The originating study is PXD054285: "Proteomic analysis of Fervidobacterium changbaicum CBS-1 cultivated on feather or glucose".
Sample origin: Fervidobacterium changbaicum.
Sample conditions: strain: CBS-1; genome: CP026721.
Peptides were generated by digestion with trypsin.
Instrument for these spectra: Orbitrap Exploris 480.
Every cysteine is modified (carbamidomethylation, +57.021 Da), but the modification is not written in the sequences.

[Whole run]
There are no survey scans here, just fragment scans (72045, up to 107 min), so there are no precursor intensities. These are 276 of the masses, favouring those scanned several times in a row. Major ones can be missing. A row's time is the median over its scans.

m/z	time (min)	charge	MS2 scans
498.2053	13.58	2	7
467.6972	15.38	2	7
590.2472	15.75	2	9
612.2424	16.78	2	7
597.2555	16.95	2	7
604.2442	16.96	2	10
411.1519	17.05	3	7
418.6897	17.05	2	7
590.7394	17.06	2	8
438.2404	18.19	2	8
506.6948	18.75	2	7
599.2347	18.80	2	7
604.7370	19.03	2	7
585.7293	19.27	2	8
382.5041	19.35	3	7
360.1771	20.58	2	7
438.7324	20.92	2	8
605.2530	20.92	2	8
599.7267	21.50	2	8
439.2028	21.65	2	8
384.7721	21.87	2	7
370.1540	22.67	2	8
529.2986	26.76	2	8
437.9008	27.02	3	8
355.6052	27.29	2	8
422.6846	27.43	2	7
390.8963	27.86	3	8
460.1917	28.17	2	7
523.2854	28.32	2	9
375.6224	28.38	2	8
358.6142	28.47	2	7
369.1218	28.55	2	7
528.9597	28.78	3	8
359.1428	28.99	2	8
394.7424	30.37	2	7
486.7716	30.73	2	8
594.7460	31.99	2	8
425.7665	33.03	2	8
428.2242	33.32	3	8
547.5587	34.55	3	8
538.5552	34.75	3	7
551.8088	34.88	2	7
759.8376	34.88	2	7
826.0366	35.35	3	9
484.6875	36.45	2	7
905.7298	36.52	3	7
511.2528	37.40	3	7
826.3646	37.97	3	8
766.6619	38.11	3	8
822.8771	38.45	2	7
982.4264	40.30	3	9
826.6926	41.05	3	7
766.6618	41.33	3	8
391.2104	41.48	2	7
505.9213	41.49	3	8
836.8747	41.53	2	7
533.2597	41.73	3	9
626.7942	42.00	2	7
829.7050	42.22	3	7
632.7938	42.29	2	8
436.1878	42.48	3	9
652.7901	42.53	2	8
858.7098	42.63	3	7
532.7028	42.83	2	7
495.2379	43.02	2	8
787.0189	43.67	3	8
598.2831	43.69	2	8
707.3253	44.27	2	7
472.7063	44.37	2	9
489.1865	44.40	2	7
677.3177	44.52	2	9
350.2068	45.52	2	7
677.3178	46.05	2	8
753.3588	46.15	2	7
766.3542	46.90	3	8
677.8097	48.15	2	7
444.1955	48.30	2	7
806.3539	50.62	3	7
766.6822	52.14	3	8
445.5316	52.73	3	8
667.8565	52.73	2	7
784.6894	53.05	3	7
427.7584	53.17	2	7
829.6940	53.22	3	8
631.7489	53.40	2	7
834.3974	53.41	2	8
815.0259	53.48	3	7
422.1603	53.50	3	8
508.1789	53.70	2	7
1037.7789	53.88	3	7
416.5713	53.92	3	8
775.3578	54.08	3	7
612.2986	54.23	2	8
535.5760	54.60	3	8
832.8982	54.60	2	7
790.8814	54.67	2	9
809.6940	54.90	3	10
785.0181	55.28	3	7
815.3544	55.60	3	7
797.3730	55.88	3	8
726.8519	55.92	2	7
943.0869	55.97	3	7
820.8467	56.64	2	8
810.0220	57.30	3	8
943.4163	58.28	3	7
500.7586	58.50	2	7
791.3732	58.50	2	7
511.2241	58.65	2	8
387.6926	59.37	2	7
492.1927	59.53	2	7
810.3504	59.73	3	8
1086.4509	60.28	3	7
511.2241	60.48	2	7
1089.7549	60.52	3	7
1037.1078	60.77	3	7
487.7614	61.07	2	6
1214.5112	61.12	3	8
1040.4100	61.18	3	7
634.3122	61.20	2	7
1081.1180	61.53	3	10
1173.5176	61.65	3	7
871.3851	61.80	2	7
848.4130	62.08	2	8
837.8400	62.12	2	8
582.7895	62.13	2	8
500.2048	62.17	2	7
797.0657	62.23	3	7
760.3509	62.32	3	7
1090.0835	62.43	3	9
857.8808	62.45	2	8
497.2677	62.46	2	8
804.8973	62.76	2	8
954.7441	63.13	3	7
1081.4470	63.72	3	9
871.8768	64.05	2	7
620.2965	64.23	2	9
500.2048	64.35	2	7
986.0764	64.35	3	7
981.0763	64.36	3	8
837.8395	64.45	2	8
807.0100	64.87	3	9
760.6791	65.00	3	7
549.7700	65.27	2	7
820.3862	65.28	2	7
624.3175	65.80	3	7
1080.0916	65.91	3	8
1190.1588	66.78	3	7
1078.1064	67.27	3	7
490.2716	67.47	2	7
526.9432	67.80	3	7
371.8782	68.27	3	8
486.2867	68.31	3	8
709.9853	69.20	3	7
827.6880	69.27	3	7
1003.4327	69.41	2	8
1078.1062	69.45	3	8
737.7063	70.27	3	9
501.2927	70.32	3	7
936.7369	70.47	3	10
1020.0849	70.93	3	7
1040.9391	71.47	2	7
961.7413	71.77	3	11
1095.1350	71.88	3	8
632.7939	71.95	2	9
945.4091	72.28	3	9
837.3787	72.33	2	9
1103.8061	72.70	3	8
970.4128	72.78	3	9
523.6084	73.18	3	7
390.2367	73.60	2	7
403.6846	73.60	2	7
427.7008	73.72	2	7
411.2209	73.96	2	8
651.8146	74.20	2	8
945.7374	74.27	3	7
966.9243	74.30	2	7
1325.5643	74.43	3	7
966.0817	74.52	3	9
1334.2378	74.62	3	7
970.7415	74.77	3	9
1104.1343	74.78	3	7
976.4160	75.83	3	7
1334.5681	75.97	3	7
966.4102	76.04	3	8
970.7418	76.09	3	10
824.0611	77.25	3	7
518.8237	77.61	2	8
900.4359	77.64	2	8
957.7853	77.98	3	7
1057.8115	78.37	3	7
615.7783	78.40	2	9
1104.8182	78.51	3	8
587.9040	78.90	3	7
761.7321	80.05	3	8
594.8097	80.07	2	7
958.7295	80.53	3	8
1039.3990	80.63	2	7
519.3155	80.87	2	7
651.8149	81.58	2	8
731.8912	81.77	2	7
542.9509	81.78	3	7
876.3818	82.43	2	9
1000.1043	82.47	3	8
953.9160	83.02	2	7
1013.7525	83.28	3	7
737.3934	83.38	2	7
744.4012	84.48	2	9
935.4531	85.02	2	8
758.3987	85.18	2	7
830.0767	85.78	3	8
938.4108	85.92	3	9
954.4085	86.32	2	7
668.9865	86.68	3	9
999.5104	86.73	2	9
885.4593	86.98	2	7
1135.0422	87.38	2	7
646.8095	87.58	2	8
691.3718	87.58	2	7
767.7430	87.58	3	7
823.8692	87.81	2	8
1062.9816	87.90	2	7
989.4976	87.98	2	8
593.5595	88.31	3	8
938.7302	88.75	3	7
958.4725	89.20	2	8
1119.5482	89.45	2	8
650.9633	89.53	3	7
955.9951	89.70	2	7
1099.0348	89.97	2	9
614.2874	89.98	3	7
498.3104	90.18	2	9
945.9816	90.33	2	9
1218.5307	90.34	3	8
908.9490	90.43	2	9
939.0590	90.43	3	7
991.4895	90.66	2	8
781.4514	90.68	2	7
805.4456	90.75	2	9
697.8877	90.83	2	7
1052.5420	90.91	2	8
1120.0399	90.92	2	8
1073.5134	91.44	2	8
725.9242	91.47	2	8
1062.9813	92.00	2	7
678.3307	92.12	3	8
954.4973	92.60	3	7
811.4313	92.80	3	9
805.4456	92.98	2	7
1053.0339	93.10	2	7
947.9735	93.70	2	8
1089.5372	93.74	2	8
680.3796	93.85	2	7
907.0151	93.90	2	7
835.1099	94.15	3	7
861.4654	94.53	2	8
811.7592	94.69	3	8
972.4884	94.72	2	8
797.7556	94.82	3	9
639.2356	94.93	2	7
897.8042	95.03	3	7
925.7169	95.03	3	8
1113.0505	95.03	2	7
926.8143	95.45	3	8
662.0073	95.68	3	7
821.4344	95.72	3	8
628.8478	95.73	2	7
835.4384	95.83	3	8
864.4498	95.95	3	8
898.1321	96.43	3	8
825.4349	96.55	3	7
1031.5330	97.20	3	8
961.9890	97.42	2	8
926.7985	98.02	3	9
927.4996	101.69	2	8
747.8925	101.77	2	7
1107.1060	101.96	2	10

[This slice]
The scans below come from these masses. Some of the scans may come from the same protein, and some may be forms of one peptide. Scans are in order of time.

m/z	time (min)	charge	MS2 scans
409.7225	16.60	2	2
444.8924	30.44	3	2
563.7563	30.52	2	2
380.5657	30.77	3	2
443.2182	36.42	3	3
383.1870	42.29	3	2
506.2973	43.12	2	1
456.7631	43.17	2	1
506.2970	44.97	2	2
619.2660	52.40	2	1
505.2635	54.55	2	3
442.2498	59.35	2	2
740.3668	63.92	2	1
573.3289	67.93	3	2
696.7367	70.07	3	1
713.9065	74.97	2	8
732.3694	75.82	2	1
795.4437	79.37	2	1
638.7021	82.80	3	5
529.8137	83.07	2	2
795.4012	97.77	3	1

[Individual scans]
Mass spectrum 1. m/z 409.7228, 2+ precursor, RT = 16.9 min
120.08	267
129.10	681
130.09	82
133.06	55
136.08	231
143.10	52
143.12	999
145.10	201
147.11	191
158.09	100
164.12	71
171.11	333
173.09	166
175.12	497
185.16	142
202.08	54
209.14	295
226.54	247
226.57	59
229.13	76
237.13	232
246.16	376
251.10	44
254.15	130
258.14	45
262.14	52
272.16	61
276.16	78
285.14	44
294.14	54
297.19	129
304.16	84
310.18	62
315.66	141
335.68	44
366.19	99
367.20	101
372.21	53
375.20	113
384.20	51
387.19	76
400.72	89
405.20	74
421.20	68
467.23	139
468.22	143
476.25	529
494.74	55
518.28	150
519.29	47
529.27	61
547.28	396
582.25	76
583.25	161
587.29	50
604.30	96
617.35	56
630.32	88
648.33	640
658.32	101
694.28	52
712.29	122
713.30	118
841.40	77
Peak assignments:
175.12  y1
246.16  y2
375.20  y3
476.25  y4
547.28  y5
648.33  y6
171.11  b2
272.16  b3
158.09  y1-NH3
229.13  y2-NH3
529.27  y5-H2O
630.32  y6-H2O
315.66  y6-H2O++
372.21  y7-H2O++
254.15  b3-H2O
143.12  a2
400.72  precursor-H2O++
145.10  int. TA-CO
173.09  int. TA
Candidates, best first:
#1 GLTATEAR: very strong
Source protein: Valine--tRNA ligase (valS, A0ABX5QU96)

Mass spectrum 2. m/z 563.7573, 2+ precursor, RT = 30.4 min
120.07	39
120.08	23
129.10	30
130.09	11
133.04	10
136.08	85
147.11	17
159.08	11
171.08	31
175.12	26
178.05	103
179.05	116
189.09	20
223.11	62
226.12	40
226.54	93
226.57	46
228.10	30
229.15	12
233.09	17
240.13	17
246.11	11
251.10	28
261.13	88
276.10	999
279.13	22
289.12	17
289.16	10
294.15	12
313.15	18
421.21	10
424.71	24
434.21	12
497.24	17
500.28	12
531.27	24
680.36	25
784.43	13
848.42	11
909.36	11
Peak assignments:
147.11  y1
294.15  y2
848.42  y7
424.71  y7++
129.10  y1-H2O
130.09  y1-NH3
251.10  a2
136.08  imm(Y)
Candidates, best first:
#1 YDPTNIEM[Oxidation]K: strong
Source protein: Valine--tRNA ligase (valS, A0ABX5QU96)

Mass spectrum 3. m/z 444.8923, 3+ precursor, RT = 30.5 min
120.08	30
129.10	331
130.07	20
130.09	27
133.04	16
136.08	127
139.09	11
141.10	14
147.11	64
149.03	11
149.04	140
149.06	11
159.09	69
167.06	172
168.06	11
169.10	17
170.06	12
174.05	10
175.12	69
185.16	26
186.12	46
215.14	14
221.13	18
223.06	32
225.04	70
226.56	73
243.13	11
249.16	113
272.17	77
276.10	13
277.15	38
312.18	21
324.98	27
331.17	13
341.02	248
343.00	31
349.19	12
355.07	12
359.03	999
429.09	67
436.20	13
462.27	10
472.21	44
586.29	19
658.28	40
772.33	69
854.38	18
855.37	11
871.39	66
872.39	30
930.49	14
Peak assignments:
175.12  y1
312.18  y2
472.21  y3
658.28  y4
772.33  y5
871.39  y6
436.20  y6++
186.12  b2
349.19  b3
462.27  b4
854.38  y6-NH3
169.10  b2-NH3
331.17  b3-H2O
272.17  b5-H2O++
133.04  imm(C(cam))
136.08  imm(Y)
159.09  imm(W)
Candidates, best first:
#1 GKYIVNWCHR: very strong
Source protein: Valine--tRNA ligase (valS, A0ABX5QU96)

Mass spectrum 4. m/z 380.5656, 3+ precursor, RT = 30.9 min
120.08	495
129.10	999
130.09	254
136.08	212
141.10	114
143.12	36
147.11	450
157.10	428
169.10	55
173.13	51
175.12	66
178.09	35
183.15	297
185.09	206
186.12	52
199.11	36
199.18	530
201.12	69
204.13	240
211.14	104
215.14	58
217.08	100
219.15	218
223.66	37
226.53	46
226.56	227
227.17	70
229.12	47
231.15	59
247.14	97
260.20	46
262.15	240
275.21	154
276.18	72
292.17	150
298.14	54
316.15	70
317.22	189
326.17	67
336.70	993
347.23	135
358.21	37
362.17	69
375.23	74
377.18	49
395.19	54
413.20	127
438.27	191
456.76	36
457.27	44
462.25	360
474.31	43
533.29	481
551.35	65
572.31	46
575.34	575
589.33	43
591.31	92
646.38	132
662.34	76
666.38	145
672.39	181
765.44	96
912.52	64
Peak assignments:
147.11  y1
275.21  y2
438.27  y3
551.35  y4
276.18  y4++
666.38  y5
765.44  y6
912.52  y7
456.76  y7++
375.23  b3
474.31  b4
589.33  b5
129.10  y1-H2O
130.09  y1-NH3
211.14  b2-NH3
358.21  b3-NH3
572.31  b5-NH3
362.17  int. FVD
120.08  imm(F)
136.08  imm(Y)
Candidates, best first:
#1 KVFVDLYKK: very strong
Source protein: Valine--tRNA ligase (valS, A0ABX5QU96)

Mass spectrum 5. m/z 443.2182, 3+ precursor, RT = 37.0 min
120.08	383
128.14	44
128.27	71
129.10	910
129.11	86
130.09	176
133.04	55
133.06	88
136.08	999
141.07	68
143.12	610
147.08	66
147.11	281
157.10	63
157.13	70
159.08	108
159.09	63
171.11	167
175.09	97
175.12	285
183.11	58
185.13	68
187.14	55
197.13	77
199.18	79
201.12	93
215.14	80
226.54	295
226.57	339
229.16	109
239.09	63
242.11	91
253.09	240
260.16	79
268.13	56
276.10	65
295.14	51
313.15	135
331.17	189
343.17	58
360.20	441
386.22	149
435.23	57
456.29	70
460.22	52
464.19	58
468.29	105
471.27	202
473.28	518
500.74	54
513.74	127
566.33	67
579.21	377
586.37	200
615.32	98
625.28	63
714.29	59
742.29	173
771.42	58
Peak assignments:
175.12  y1
360.20  y3
473.28  y4
586.37  y5
253.09  b2
464.19  b4
579.21  b5
742.29  b6
343.17  y3-NH3
129.11  imm(R)
136.08  imm(Y)
Candidates, best first:
#1 HDPNDYLIGQR: very strong
Source protein: Valine--tRNA ligase (valS, A0ABX5QU96)

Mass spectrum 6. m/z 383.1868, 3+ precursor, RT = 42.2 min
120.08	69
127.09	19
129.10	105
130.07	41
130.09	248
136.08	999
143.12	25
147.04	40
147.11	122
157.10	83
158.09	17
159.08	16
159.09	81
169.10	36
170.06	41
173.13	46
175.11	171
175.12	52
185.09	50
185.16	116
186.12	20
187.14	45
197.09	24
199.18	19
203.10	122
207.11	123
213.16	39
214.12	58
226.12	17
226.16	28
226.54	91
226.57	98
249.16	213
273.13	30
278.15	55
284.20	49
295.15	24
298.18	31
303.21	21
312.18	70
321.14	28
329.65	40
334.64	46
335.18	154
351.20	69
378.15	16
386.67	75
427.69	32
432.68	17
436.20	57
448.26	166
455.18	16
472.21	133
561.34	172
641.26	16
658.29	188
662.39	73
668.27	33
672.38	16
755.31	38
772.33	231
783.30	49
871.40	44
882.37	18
Relative to scan 3, the neutral mass is about 185.12 Da lighter. Recurring here: that scan's y2, y3, y4, y5, y6 and y6++.
Peak assignments:
312.18  y2
472.21  y3
658.29  y4
329.65  y4++
772.33  y5
386.67  y5++
871.40  y6
436.20  y6++
158.09  y1-NH3
295.15  y2-NH3
455.18  y3-NH3
641.26  y4-NH3
321.14  y4-NH3++
755.31  y5-NH3
378.15  y5-NH3++
427.69  y6-NH3++
249.16  a2
185.16  int. IV-CO
186.12  int. VN-CO
213.16  int. IV
214.12  int. VN
136.08  imm(Y)
159.09  imm(W)
Candidates, best first:
#1 YIVNWCHR: very strong
Source protein: Valine--tRNA ligase (valS, A0ABX5QU96)
Probable co-eluting peptide: TTILGMK (2+), giving y1 147.11, b2 203.10, y2 278.15, y3 335.18, y4 448.26, y5 561.34, y6 662.39

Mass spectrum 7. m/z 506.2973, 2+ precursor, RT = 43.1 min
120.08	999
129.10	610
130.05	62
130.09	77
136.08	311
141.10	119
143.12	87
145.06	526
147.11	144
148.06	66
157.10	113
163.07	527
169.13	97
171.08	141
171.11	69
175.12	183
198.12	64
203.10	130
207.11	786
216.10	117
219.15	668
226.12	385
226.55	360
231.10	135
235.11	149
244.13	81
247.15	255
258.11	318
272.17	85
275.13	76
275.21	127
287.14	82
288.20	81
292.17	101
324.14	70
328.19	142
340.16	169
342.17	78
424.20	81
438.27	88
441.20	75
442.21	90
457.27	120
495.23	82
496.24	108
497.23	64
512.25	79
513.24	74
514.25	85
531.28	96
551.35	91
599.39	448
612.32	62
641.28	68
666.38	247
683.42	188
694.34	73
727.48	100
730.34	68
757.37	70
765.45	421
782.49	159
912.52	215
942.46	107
Against scan 4, the neutral mass is about 128.09 Da lighter. Shared peaks include that scan's y1, y2, y3, y4, y5, y6 and y7. Moved by the same mass: that scan's b3 to 247.15 (b2 here).
Peak assignments:
147.11  y1
275.21  y2
438.27  y3
551.35  y4
666.38  y5
765.45  y6
912.52  y7
247.15  b2
129.10  y1-H2O
130.09  y1-NH3
219.15  a2
328.19  int. VDL
120.08  imm(F)
136.08  imm(Y)
Candidates, best first:
#1 VFVDLYKK: very strong
Source protein: Valine--tRNA ligase (valS, A0ABX5QU96)

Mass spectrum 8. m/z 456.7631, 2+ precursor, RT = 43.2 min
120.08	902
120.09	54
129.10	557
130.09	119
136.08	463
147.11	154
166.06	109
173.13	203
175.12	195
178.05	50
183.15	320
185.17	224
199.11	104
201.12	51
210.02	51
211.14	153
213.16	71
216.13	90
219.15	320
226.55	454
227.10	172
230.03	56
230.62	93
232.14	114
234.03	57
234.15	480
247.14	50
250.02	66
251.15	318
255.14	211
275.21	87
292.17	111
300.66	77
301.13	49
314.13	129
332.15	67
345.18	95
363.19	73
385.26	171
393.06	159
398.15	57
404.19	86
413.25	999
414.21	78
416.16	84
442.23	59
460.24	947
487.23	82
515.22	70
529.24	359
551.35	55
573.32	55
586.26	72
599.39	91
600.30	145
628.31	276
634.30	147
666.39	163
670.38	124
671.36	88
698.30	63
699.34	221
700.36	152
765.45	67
Against scan 7, this peptide measures about 99.07 Da lighter. The peaks in common include scan 7's y1, y2, y4, y5 and y6.
Peak assignments:
147.11  y1
275.21  y2
551.35  y4
666.39  y5
765.45  y6
247.14  b2
129.10  y1-H2O
130.09  y1-NH3
219.15  a2
120.08  imm(F)
136.08  imm(Y)
Candidates, best first:
#1 FVDLYKK: weak
#2 VFDYLKK: very weak
Different peptides fit this precursor.
Source protein: Valine--tRNA ligase (valS, A0ABX5QU96), if the peptide is right

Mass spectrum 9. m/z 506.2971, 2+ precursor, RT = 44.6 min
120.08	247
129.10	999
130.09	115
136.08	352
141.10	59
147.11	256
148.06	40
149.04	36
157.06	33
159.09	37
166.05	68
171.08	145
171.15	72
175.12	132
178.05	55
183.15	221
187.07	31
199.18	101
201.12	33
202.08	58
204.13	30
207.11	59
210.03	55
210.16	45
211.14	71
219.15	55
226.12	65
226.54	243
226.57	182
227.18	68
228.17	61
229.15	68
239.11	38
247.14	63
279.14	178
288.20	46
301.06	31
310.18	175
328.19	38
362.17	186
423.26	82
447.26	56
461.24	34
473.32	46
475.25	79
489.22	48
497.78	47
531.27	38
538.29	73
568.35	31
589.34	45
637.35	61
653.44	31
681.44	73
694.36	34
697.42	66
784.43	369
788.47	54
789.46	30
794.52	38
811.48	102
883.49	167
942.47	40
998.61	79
Against scan 4, this peptide measures about 128.10 Da lighter. Shared peaks include scan 4's b5 and y1. Shifted by that mass: scan 4's y3 to 310.18 (y2 here), y4 to 423.26 (y3 here), y5 to 538.29 (y4 here), y6 to 637.35 (y5 here), y7 to 784.43 (y6 here).
Peak assignments:
147.11  y1
310.18  y2
423.26  y3
538.29  y4
637.35  y5
784.43  y6
883.49  y7
228.17  b2
589.34  b5
129.10  y1-H2O
130.09  y1-NH3
210.16  b2-H2O
211.14  b2-NH3
497.78  precursor-NH3++
328.19  int. VDL
362.17  int. FVD
461.24  int. VFVD
475.25  int. FVDL
120.08  imm(F)
136.08  imm(Y)
Candidates, best first:
#1 KVFVDLYK: very strong
Source protein: Valine--tRNA ligase (valS, A0ABX5QU96)

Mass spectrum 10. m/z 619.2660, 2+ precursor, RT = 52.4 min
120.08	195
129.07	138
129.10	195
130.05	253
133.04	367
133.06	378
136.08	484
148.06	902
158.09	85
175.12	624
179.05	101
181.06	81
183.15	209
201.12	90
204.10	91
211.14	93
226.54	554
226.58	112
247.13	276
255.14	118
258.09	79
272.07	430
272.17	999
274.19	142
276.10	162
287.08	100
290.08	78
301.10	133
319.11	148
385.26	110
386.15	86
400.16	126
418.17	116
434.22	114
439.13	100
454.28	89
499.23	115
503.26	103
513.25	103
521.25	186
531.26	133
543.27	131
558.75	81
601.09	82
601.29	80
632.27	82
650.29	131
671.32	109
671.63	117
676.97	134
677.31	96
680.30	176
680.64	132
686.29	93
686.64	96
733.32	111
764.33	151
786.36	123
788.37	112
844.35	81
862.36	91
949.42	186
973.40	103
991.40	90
Peak assignments:
148.06  y1
247.13  y2
319.11  b3
418.17  b4
531.26  b5
733.32  b7
862.36  b8
991.40  b9
130.05  y1-H2O
301.10  b3-H2O
400.16  b4-H2O
513.25  b5-H2O
844.35  b8-H2O
973.40  b9-H2O
133.04  a1
503.26  a5
Candidates, best first:
#1 CGTVLSDEEVE: very strong
Source protein: Valine--tRNA ligase (valS, A0ABX5QU96)

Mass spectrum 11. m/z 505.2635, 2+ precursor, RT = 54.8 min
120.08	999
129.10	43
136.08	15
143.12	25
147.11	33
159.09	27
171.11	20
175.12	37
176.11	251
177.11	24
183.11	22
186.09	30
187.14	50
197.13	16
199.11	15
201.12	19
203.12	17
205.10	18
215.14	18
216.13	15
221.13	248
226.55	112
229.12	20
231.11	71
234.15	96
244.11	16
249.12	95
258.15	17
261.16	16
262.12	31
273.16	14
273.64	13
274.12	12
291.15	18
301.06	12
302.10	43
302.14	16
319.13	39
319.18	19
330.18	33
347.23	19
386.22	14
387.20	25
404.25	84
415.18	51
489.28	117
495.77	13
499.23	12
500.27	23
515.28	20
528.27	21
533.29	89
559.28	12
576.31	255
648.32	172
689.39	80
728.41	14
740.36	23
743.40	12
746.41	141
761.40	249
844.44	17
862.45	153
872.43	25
Peak assignments:
147.11  y1
234.15  y2
347.23  y3
404.25  y4
533.29  y5
648.32  y6
761.40  y7
862.45  y8
249.12  b2
129.10  y1-H2O
216.13  y2-H2O
515.28  y5-H2O
258.15  y5-H2O++
743.40  y7-H2O
844.44  y8-H2O
231.11  b2-H2O
221.13  a2
143.12  int. GL-CO
171.11  int. GL
183.11  int. LS-H2O
187.14  int. TL-CO
197.13  int. TL-H2O
201.12  int. LS
215.14  int. TL
229.12  int. LD
302.10  int. DEG
415.18  int. LDEG
120.08  imm(F)
Candidates, best first:
#1 FTLDEGLSK: very strong
Source protein: Valine--tRNA ligase (valS, A0ABX5QU96)

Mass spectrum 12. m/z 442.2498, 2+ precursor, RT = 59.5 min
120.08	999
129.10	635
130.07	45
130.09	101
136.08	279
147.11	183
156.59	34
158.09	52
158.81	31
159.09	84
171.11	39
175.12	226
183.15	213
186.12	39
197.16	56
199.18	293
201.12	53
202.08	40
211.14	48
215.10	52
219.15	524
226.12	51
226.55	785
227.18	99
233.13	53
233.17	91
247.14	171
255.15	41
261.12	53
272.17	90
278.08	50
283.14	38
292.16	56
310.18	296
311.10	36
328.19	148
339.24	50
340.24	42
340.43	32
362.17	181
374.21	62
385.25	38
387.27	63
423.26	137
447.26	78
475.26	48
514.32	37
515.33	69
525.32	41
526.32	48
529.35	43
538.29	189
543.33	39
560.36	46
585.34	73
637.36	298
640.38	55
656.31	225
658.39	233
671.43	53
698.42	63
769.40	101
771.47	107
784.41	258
Against scan 9, this peptide measures about 128.09 Da lighter. Recurring here: scan 9's y1, y2, y3, y4 and y5.
Peak assignments:
147.11  y1
310.18  y2
423.26  y3
538.29  y4
637.36  y5
247.14  b2
129.10  y1-H2O
130.09  y1-NH3
292.16  y2-H2O
219.15  a2
328.19  int. VDL
362.17  int. FVD
475.26  int. FVDL
120.08  imm(F)
136.08  imm(Y)
Candidates, best first:
#1 VFVDLYK: very strong
Source protein: Valine--tRNA ligase (valS, A0ABX5QU96)

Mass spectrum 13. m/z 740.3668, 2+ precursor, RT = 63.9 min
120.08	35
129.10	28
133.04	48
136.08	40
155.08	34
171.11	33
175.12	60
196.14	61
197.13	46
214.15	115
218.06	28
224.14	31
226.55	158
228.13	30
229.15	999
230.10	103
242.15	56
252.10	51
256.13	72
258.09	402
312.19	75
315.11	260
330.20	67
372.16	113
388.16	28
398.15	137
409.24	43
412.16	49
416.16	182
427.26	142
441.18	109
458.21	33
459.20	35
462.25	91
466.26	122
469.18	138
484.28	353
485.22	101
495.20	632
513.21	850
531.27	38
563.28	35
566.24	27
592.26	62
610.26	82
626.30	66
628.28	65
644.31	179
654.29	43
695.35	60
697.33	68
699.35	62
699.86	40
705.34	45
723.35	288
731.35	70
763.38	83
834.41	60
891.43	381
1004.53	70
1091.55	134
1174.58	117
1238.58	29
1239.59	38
Peak assignments:
175.12  y1
462.25  y3
763.38  y6
834.41  y7
891.43  y8
1004.53  y9
1091.55  y10
1238.58  y11
242.15  b2
1174.58  y11-CH4SO
224.14  b2-H2O
372.16  b3-NH3
458.21  b4-H2O
699.35  b7-H2O
214.15  a2
1239.59  y11 iso1
Candidates, best first:
#1 QIM[Oxidation]SIGASVDWTR: very strong
Source protein: Valine--tRNA ligase (valS, A0ABX5QU96)

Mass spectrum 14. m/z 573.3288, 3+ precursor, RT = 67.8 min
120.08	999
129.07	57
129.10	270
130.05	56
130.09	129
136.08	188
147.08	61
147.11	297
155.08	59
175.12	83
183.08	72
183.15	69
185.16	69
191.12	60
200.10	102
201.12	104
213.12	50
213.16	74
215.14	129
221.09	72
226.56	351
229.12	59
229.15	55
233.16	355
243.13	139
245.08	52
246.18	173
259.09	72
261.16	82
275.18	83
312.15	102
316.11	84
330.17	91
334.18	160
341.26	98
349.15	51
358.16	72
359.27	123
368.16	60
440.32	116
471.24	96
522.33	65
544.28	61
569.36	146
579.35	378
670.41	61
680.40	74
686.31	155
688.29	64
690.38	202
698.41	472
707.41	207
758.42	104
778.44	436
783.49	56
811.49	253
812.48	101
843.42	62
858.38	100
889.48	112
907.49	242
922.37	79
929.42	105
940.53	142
Peak assignments:
147.11  y1
246.18  y2
359.27  y3
522.33  y4
579.35  y5
707.41  y6
778.44  y7
907.49  y8
341.26  b3
440.32  b4
569.36  b5
698.41  b6
811.49  b7
940.53  b8
129.10  y1-H2O
130.09  y1-NH3
229.15  y2-NH3
690.38  y6-NH3
889.48  y8-H2O
680.40  b6-H2O
670.41  a6
783.49  a7
185.16  int. VI-CO
200.10  int. AQ
201.12  int. VE-CO
213.16  int. VI
215.14  int. EL-CO
221.09  int. GY
229.12  int. VE
243.13  int. EL
259.09  int. EE
334.18  int. GYL
349.15  int. QGY
358.16  int. VEE
136.08  imm(Y)
Candidates, best first:
#1 KVIVEELEAQGYLVK: very strong
Source protein: Valine--tRNA ligase (valS, A0ABX5QU96)

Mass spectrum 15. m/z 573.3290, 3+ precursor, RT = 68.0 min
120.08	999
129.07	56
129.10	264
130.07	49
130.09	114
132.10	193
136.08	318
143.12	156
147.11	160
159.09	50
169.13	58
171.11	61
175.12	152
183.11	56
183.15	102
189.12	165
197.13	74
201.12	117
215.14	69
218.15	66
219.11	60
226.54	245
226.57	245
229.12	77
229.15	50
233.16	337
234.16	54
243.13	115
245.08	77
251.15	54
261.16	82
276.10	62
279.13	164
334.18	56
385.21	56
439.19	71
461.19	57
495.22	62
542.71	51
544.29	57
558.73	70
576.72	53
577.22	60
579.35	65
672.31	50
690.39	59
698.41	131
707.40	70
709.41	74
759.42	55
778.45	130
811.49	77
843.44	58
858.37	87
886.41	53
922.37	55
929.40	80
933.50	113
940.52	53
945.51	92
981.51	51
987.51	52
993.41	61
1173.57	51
Same precursor as scan 14 and at about the same time. Recurring here: that scan's b6, b7, y1, y5, y6 and y7.
Peak assignments:
147.11  y1
579.35  y5
707.40  y6
778.45  y7
698.41  b6
811.49  b7
129.10  y1-H2O
130.09  y1-NH3
229.15  y2-NH3
690.39  y6-NH3
136.08  imm(Y)
Candidates, best first:
#1 KVIVEELEAQGYLVK: strong
Source protein: Valine--tRNA ligase (valS, A0ABX5QU96)

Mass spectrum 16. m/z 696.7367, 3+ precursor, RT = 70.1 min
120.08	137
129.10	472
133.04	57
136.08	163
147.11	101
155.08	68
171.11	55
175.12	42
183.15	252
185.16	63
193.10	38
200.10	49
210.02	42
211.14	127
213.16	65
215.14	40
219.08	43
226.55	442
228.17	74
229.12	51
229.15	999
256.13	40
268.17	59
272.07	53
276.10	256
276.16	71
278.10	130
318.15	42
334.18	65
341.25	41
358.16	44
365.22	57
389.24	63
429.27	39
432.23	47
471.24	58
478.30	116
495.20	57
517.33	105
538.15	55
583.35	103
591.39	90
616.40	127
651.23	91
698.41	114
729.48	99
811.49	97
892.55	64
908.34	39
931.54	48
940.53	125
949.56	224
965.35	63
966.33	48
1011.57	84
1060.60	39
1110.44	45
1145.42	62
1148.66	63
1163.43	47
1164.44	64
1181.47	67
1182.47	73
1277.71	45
Compared with scan 15, the neutral mass is about 370.22 Da heavier. The peaks in common include that scan's b6, b7 and y1. Moved by the same mass: scan 15's y5 to 949.56 (y8 here), y7 to 1148.66 (y10 here).
Peak assignments:
147.11  y1
276.16  y2
389.24  y3
517.33  y4
616.40  y5
729.48  y6
892.55  y7
949.56  y8
1148.66  y10
1277.71  y11
228.17  b2
341.25  b3
698.41  b6
811.49  b7
940.53  b8
1011.57  b9
129.10  y1-H2O
1060.60  y9-NH3
211.14  b2-NH3
334.18  int. GYL
358.16  int. VEE
471.24  int. IVEE
136.08  imm(Y)
Candidates, best first:
#1 KVIVEELEAQGYLVKIEK: very strong
Source protein: Valine--tRNA ligase (valS, A0ABX5QU96)

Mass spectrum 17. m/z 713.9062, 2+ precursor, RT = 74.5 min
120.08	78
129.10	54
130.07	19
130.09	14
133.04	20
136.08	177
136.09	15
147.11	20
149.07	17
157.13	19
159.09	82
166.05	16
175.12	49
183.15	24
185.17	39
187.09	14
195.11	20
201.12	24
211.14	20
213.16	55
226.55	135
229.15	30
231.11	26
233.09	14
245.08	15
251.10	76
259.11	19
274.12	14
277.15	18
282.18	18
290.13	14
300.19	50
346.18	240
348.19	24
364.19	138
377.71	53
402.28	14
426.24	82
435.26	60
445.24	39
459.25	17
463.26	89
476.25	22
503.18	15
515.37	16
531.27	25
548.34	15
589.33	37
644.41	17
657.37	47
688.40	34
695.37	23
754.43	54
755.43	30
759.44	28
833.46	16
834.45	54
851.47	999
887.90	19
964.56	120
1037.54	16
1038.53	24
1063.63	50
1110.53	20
Peak assignments:
175.12  y1
657.37  y6
377.71  y7++
851.47  y8
426.24  y8++
964.56  y9
1063.63  y10
251.10  b2
364.19  b3
463.26  b4
833.46  y8-H2O
834.45  y8-NH3
233.09  b2-H2O
346.18  b3-H2O
445.24  b4-H2O
435.26  a4
183.15  int. IP-CO
185.17  int. IV-CO
195.11  int. PP
201.12  int. SI
211.14  int. IP
213.16  int. IV
282.18  int. SIV-H2O
300.19  int. SIV
136.08  imm(Y)
Candidates, best first:
#1 YSIVIPPPNITGR: very strong
Source protein: Valine--tRNA ligase (valS, A0ABX5QU96)

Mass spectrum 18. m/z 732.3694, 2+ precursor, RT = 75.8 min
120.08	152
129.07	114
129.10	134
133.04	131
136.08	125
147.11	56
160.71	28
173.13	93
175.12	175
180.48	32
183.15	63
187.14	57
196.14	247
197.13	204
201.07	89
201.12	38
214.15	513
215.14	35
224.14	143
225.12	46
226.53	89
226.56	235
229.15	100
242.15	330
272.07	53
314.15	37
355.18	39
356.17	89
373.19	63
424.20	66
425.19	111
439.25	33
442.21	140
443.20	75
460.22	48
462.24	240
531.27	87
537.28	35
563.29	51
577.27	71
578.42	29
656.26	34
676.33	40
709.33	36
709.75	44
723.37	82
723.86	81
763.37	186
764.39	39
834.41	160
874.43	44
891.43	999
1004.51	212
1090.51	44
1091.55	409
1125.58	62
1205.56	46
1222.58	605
Compared with scan 13, this peptide measures about 15.99 Da lighter. The peaks in common include that scan's b2, y1, y3, y6, y7, y8, y9 and y10. Moved by the same mass: scan 13's y11 to 1222.58.
Peak assignments:
175.12  y1
462.24  y3
577.27  y4
763.37  y6
834.41  y7
891.43  y8
1004.51  y9
1091.55  y10
1222.58  y11
242.15  b2
373.19  b3
460.22  b4
1205.56  y11-NH3
224.14  b2-H2O
225.12  b2-NH3
355.18  b3-H2O
356.17  b3-NH3
442.21  b4-H2O
443.20  b4-NH3
214.15  a2
723.37  precursor-H2O++
723.86  precursor-NH3++
129.07  int. GA
173.13  int. SI-CO
201.12  int. SI
Candidates, best first:
#1 QIMSIGASVDWTR: very strong
Source protein: Valine--tRNA ligase (valS, A0ABX5QU96)

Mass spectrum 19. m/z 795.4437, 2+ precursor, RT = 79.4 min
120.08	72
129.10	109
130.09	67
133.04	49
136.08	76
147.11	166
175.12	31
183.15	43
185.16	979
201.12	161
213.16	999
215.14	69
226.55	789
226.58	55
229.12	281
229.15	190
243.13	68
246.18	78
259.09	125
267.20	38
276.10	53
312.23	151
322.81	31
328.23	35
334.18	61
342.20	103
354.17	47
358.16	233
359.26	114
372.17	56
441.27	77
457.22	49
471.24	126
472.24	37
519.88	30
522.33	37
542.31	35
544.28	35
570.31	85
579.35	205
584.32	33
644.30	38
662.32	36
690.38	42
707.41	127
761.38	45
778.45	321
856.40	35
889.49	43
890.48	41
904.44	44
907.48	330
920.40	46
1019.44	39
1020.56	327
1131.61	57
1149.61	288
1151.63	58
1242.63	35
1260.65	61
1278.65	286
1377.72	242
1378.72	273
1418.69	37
Relative to scan 14, this peptide measures about 128.09 Da lighter. Shared peaks include that scan's y1, y2, y3, y4, y5, y6, y7 and y8. Moved by the same mass: that scan's b3 to 213.16 (b2 here), b4 to 312.23 (b3 here), b5 to 441.27 (b4 here), b6 to 570.31 (b5 here).
Peak assignments:
147.11  y1
246.18  y2
359.26  y3
522.33  y4
579.35  y5
707.41  y6
778.45  y7
907.48  y8
1020.56  y9
1149.61  y10
1278.65  y11
1377.72  y12
213.16  b2
312.23  b3
441.27  b4
570.31  b5
129.10  y1-H2O
130.09  y1-NH3
229.15  y2-NH3
690.38  y6-NH3
889.49  y8-H2O
1131.61  y10-H2O
1260.65  y11-H2O
185.16  a2
201.12  int. VE-CO
215.14  int. EL-CO
229.12  int. VE
243.13  int. EL
259.09  int. EE
334.18  int. GYL
342.20  int. IVE
354.17  int. EEL-H2O
358.16  int. VEE
372.17  int. EEL
471.24  int. IVEE
136.08  imm(Y)
1378.72  y12 iso1
Candidates, best first:
#1 VIVEELEAQGYLVK: very strong
Source protein: Valine--tRNA ligase (valS, A0ABX5QU96)

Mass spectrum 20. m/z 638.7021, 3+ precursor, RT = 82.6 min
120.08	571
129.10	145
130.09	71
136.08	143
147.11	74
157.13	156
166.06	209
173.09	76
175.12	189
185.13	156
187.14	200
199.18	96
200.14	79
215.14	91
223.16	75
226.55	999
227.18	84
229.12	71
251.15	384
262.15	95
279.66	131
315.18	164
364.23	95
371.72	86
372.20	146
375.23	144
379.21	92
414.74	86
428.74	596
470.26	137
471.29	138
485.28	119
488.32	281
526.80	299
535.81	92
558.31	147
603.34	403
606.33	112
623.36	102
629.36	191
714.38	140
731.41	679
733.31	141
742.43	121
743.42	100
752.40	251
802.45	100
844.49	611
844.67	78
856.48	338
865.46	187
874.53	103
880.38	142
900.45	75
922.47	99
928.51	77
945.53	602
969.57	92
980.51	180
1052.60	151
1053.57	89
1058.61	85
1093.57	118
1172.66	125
Peak assignments:
175.12  y1
262.15  y2
375.23  y3
488.32  y4
603.34  y5
731.41  y6
844.49  y7
945.53  y8
1058.61  y9
1172.66  y10
251.15  b2
364.23  b3
558.31  b5
279.66  b5++
629.36  b6
315.18  b6++
742.43  b7
371.72  b7++
856.48  b8
428.74  b8++
969.57  b9
485.28  b9++
535.81  b10++
471.29  y4-NH3
714.38  y6-NH3
928.51  y8-NH3
1052.60  b10-H2O
1053.57  b10-NH3
526.80  b10-H2O++
223.16  a2
157.13  int. AL-CO
185.13  int. AL
187.14  int. IT-CO
199.18  int. IL-CO
215.14  int. IT
227.18  int. IL
229.12  int. DI
379.21  int. IGHA
470.26  int. IQDI
Candidates, best first:
#1 IHIGHALNITIQDILSR: very strong
Source protein: Valine--tRNA ligase (valS, A0ABX5QU96)

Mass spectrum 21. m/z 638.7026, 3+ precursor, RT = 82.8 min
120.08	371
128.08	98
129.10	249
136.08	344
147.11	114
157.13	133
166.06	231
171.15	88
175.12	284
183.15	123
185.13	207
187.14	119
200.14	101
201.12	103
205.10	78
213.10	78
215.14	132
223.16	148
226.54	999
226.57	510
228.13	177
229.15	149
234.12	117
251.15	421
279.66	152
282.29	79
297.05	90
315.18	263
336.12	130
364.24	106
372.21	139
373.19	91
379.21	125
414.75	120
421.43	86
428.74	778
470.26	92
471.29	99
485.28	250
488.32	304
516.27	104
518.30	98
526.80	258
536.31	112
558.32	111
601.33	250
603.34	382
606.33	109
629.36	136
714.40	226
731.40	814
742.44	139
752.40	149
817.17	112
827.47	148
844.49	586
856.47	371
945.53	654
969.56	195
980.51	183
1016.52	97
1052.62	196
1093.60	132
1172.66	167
Same precursor as scan 20 and at about the same time. Recurring here: that scan's b9++, y1, y4, y5, y6, y7, y8 and y10.
Peak assignments:
175.12  y1
488.32  y4
603.34  y5
731.40  y6
844.49  y7
945.53  y8
1172.66  y10
251.15  b2
364.24  b3
558.32  b5
279.66  b5++
629.36  b6
315.18  b6++
742.44  b7
856.47  b8
428.74  b8++
969.56  b9
485.28  b9++
471.29  y4-NH3
827.47  y7-NH3
1052.62  b10-H2O
526.80  b10-H2O++
223.16  a2
157.13  int. AL-CO
185.13  int. AL
187.14  int. IT-CO
200.14  int. LN-CO
201.12  int. LS
215.14  int. IT
228.13  int. LN
379.21  int. IGHA
470.26  int. IQDI
Candidates, best first:
#1 IHIGHALNITIQDILSR: very strong
Source protein: Valine--tRNA ligase (valS, A0ABX5QU96)

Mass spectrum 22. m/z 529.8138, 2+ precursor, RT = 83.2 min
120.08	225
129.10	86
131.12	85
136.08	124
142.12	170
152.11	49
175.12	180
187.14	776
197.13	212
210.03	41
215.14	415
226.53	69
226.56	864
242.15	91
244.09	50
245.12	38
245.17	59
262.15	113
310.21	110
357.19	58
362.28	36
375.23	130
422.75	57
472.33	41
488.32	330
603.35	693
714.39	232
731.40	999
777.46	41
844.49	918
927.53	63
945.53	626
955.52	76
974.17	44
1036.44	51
Against scan 20, this peptide measures about 855.47 Da lighter. Shared peaks include scan 20's y1, y2, y3, y4, y5, y6, y7 and y8.
Peak assignments:
175.12  y1
262.15  y2
375.23  y3
488.32  y4
603.35  y5
731.40  y6
844.49  y7
422.75  y7++
945.53  y8
215.14  b2
245.12  y2-NH3
927.53  y8-H2O
197.13  b2-H2O
310.21  b3-H2O
187.14  a2
242.15  int. IQ
244.09  int. QD
Candidates, best first:
#1 ITIQDILSR: very strong
Source protein: Valine--tRNA ligase (valS, A0ABX5QU96)

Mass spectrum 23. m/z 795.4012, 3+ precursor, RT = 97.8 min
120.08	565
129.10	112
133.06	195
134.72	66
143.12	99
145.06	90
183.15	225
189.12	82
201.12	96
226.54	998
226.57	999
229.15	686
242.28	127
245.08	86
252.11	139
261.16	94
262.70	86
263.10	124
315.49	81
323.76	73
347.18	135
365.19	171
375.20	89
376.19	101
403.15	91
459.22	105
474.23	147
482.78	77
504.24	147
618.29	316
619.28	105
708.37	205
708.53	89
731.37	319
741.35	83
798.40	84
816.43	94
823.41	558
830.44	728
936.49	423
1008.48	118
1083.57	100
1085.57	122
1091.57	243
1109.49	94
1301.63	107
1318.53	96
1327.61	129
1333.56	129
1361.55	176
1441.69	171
Peak assignments:
261.16  y3
375.20  y4
504.24  y5
618.29  y6
731.37  y7
830.44  y8
1301.63  y12
252.11  b2
365.19  b3
708.37  b6
823.41  b7
936.49  b8
1083.57  b9
1441.69  b12
129.10  y1-H2O
347.18  b3-H2O
245.08  int. DE
263.10  int. FD
459.22  int. PFVD
120.08  imm(F)
Candidates, best first:
#1 HNLPFVDIFDENIVINENGGK: very strong
Source protein: Valine--tRNA ligase (valS, A0ABX5QU96)

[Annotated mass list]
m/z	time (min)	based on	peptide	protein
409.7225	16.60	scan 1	GLTATEAR	valS
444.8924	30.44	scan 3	GKYIVNWCHR	valS
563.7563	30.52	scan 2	YDPTNIEM[Oxidation]K	valS
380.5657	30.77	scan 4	KVFVDLYKK	valS
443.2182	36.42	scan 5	HDPNDYLIGQR	valS
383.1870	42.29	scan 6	YIVNWCHR	valS
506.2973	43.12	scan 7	VFVDLYKK	valS
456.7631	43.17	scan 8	FVDLYKK (uncertain)	valS, if the peptide is right
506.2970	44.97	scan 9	KVFVDLYK	valS
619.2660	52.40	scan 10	CGTVLSDEEVE	valS
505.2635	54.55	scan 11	FTLDEGLSK	valS
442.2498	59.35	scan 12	VFVDLYK	valS
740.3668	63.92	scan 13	QIM[Oxidation]SIGASVDWTR	valS
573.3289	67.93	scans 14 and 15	KVIVEELEAQGYLVK	valS
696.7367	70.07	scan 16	KVIVEELEAQGYLVKIEK	valS
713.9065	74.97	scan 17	YSIVIPPPNITGR	valS
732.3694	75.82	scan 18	QIMSIGASVDWTR	valS
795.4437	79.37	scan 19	VIVEELEAQGYLVK	valS
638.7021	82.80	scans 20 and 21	IHIGHALNITIQDILSR	valS
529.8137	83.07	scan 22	ITIQDILSR	valS
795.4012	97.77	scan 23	HNLPFVDIFDENIVINENGGK	valS

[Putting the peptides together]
- Scans 1, 2, 3, 4, 5, 6, 7, 9, 10, 11, 12, 13, 14, 15, 16, 17, 18, 19, 20, 21, 22 and 23: 19 peptides of Valine--tRNA ligase (valS, A0ABX5QU96). These scans cover residues 7-15, 35-64, 127-139, 142-150, 154-162, 168-188, 275-306 and 309-334 of its 867 residues. Scan 8 may belong here too.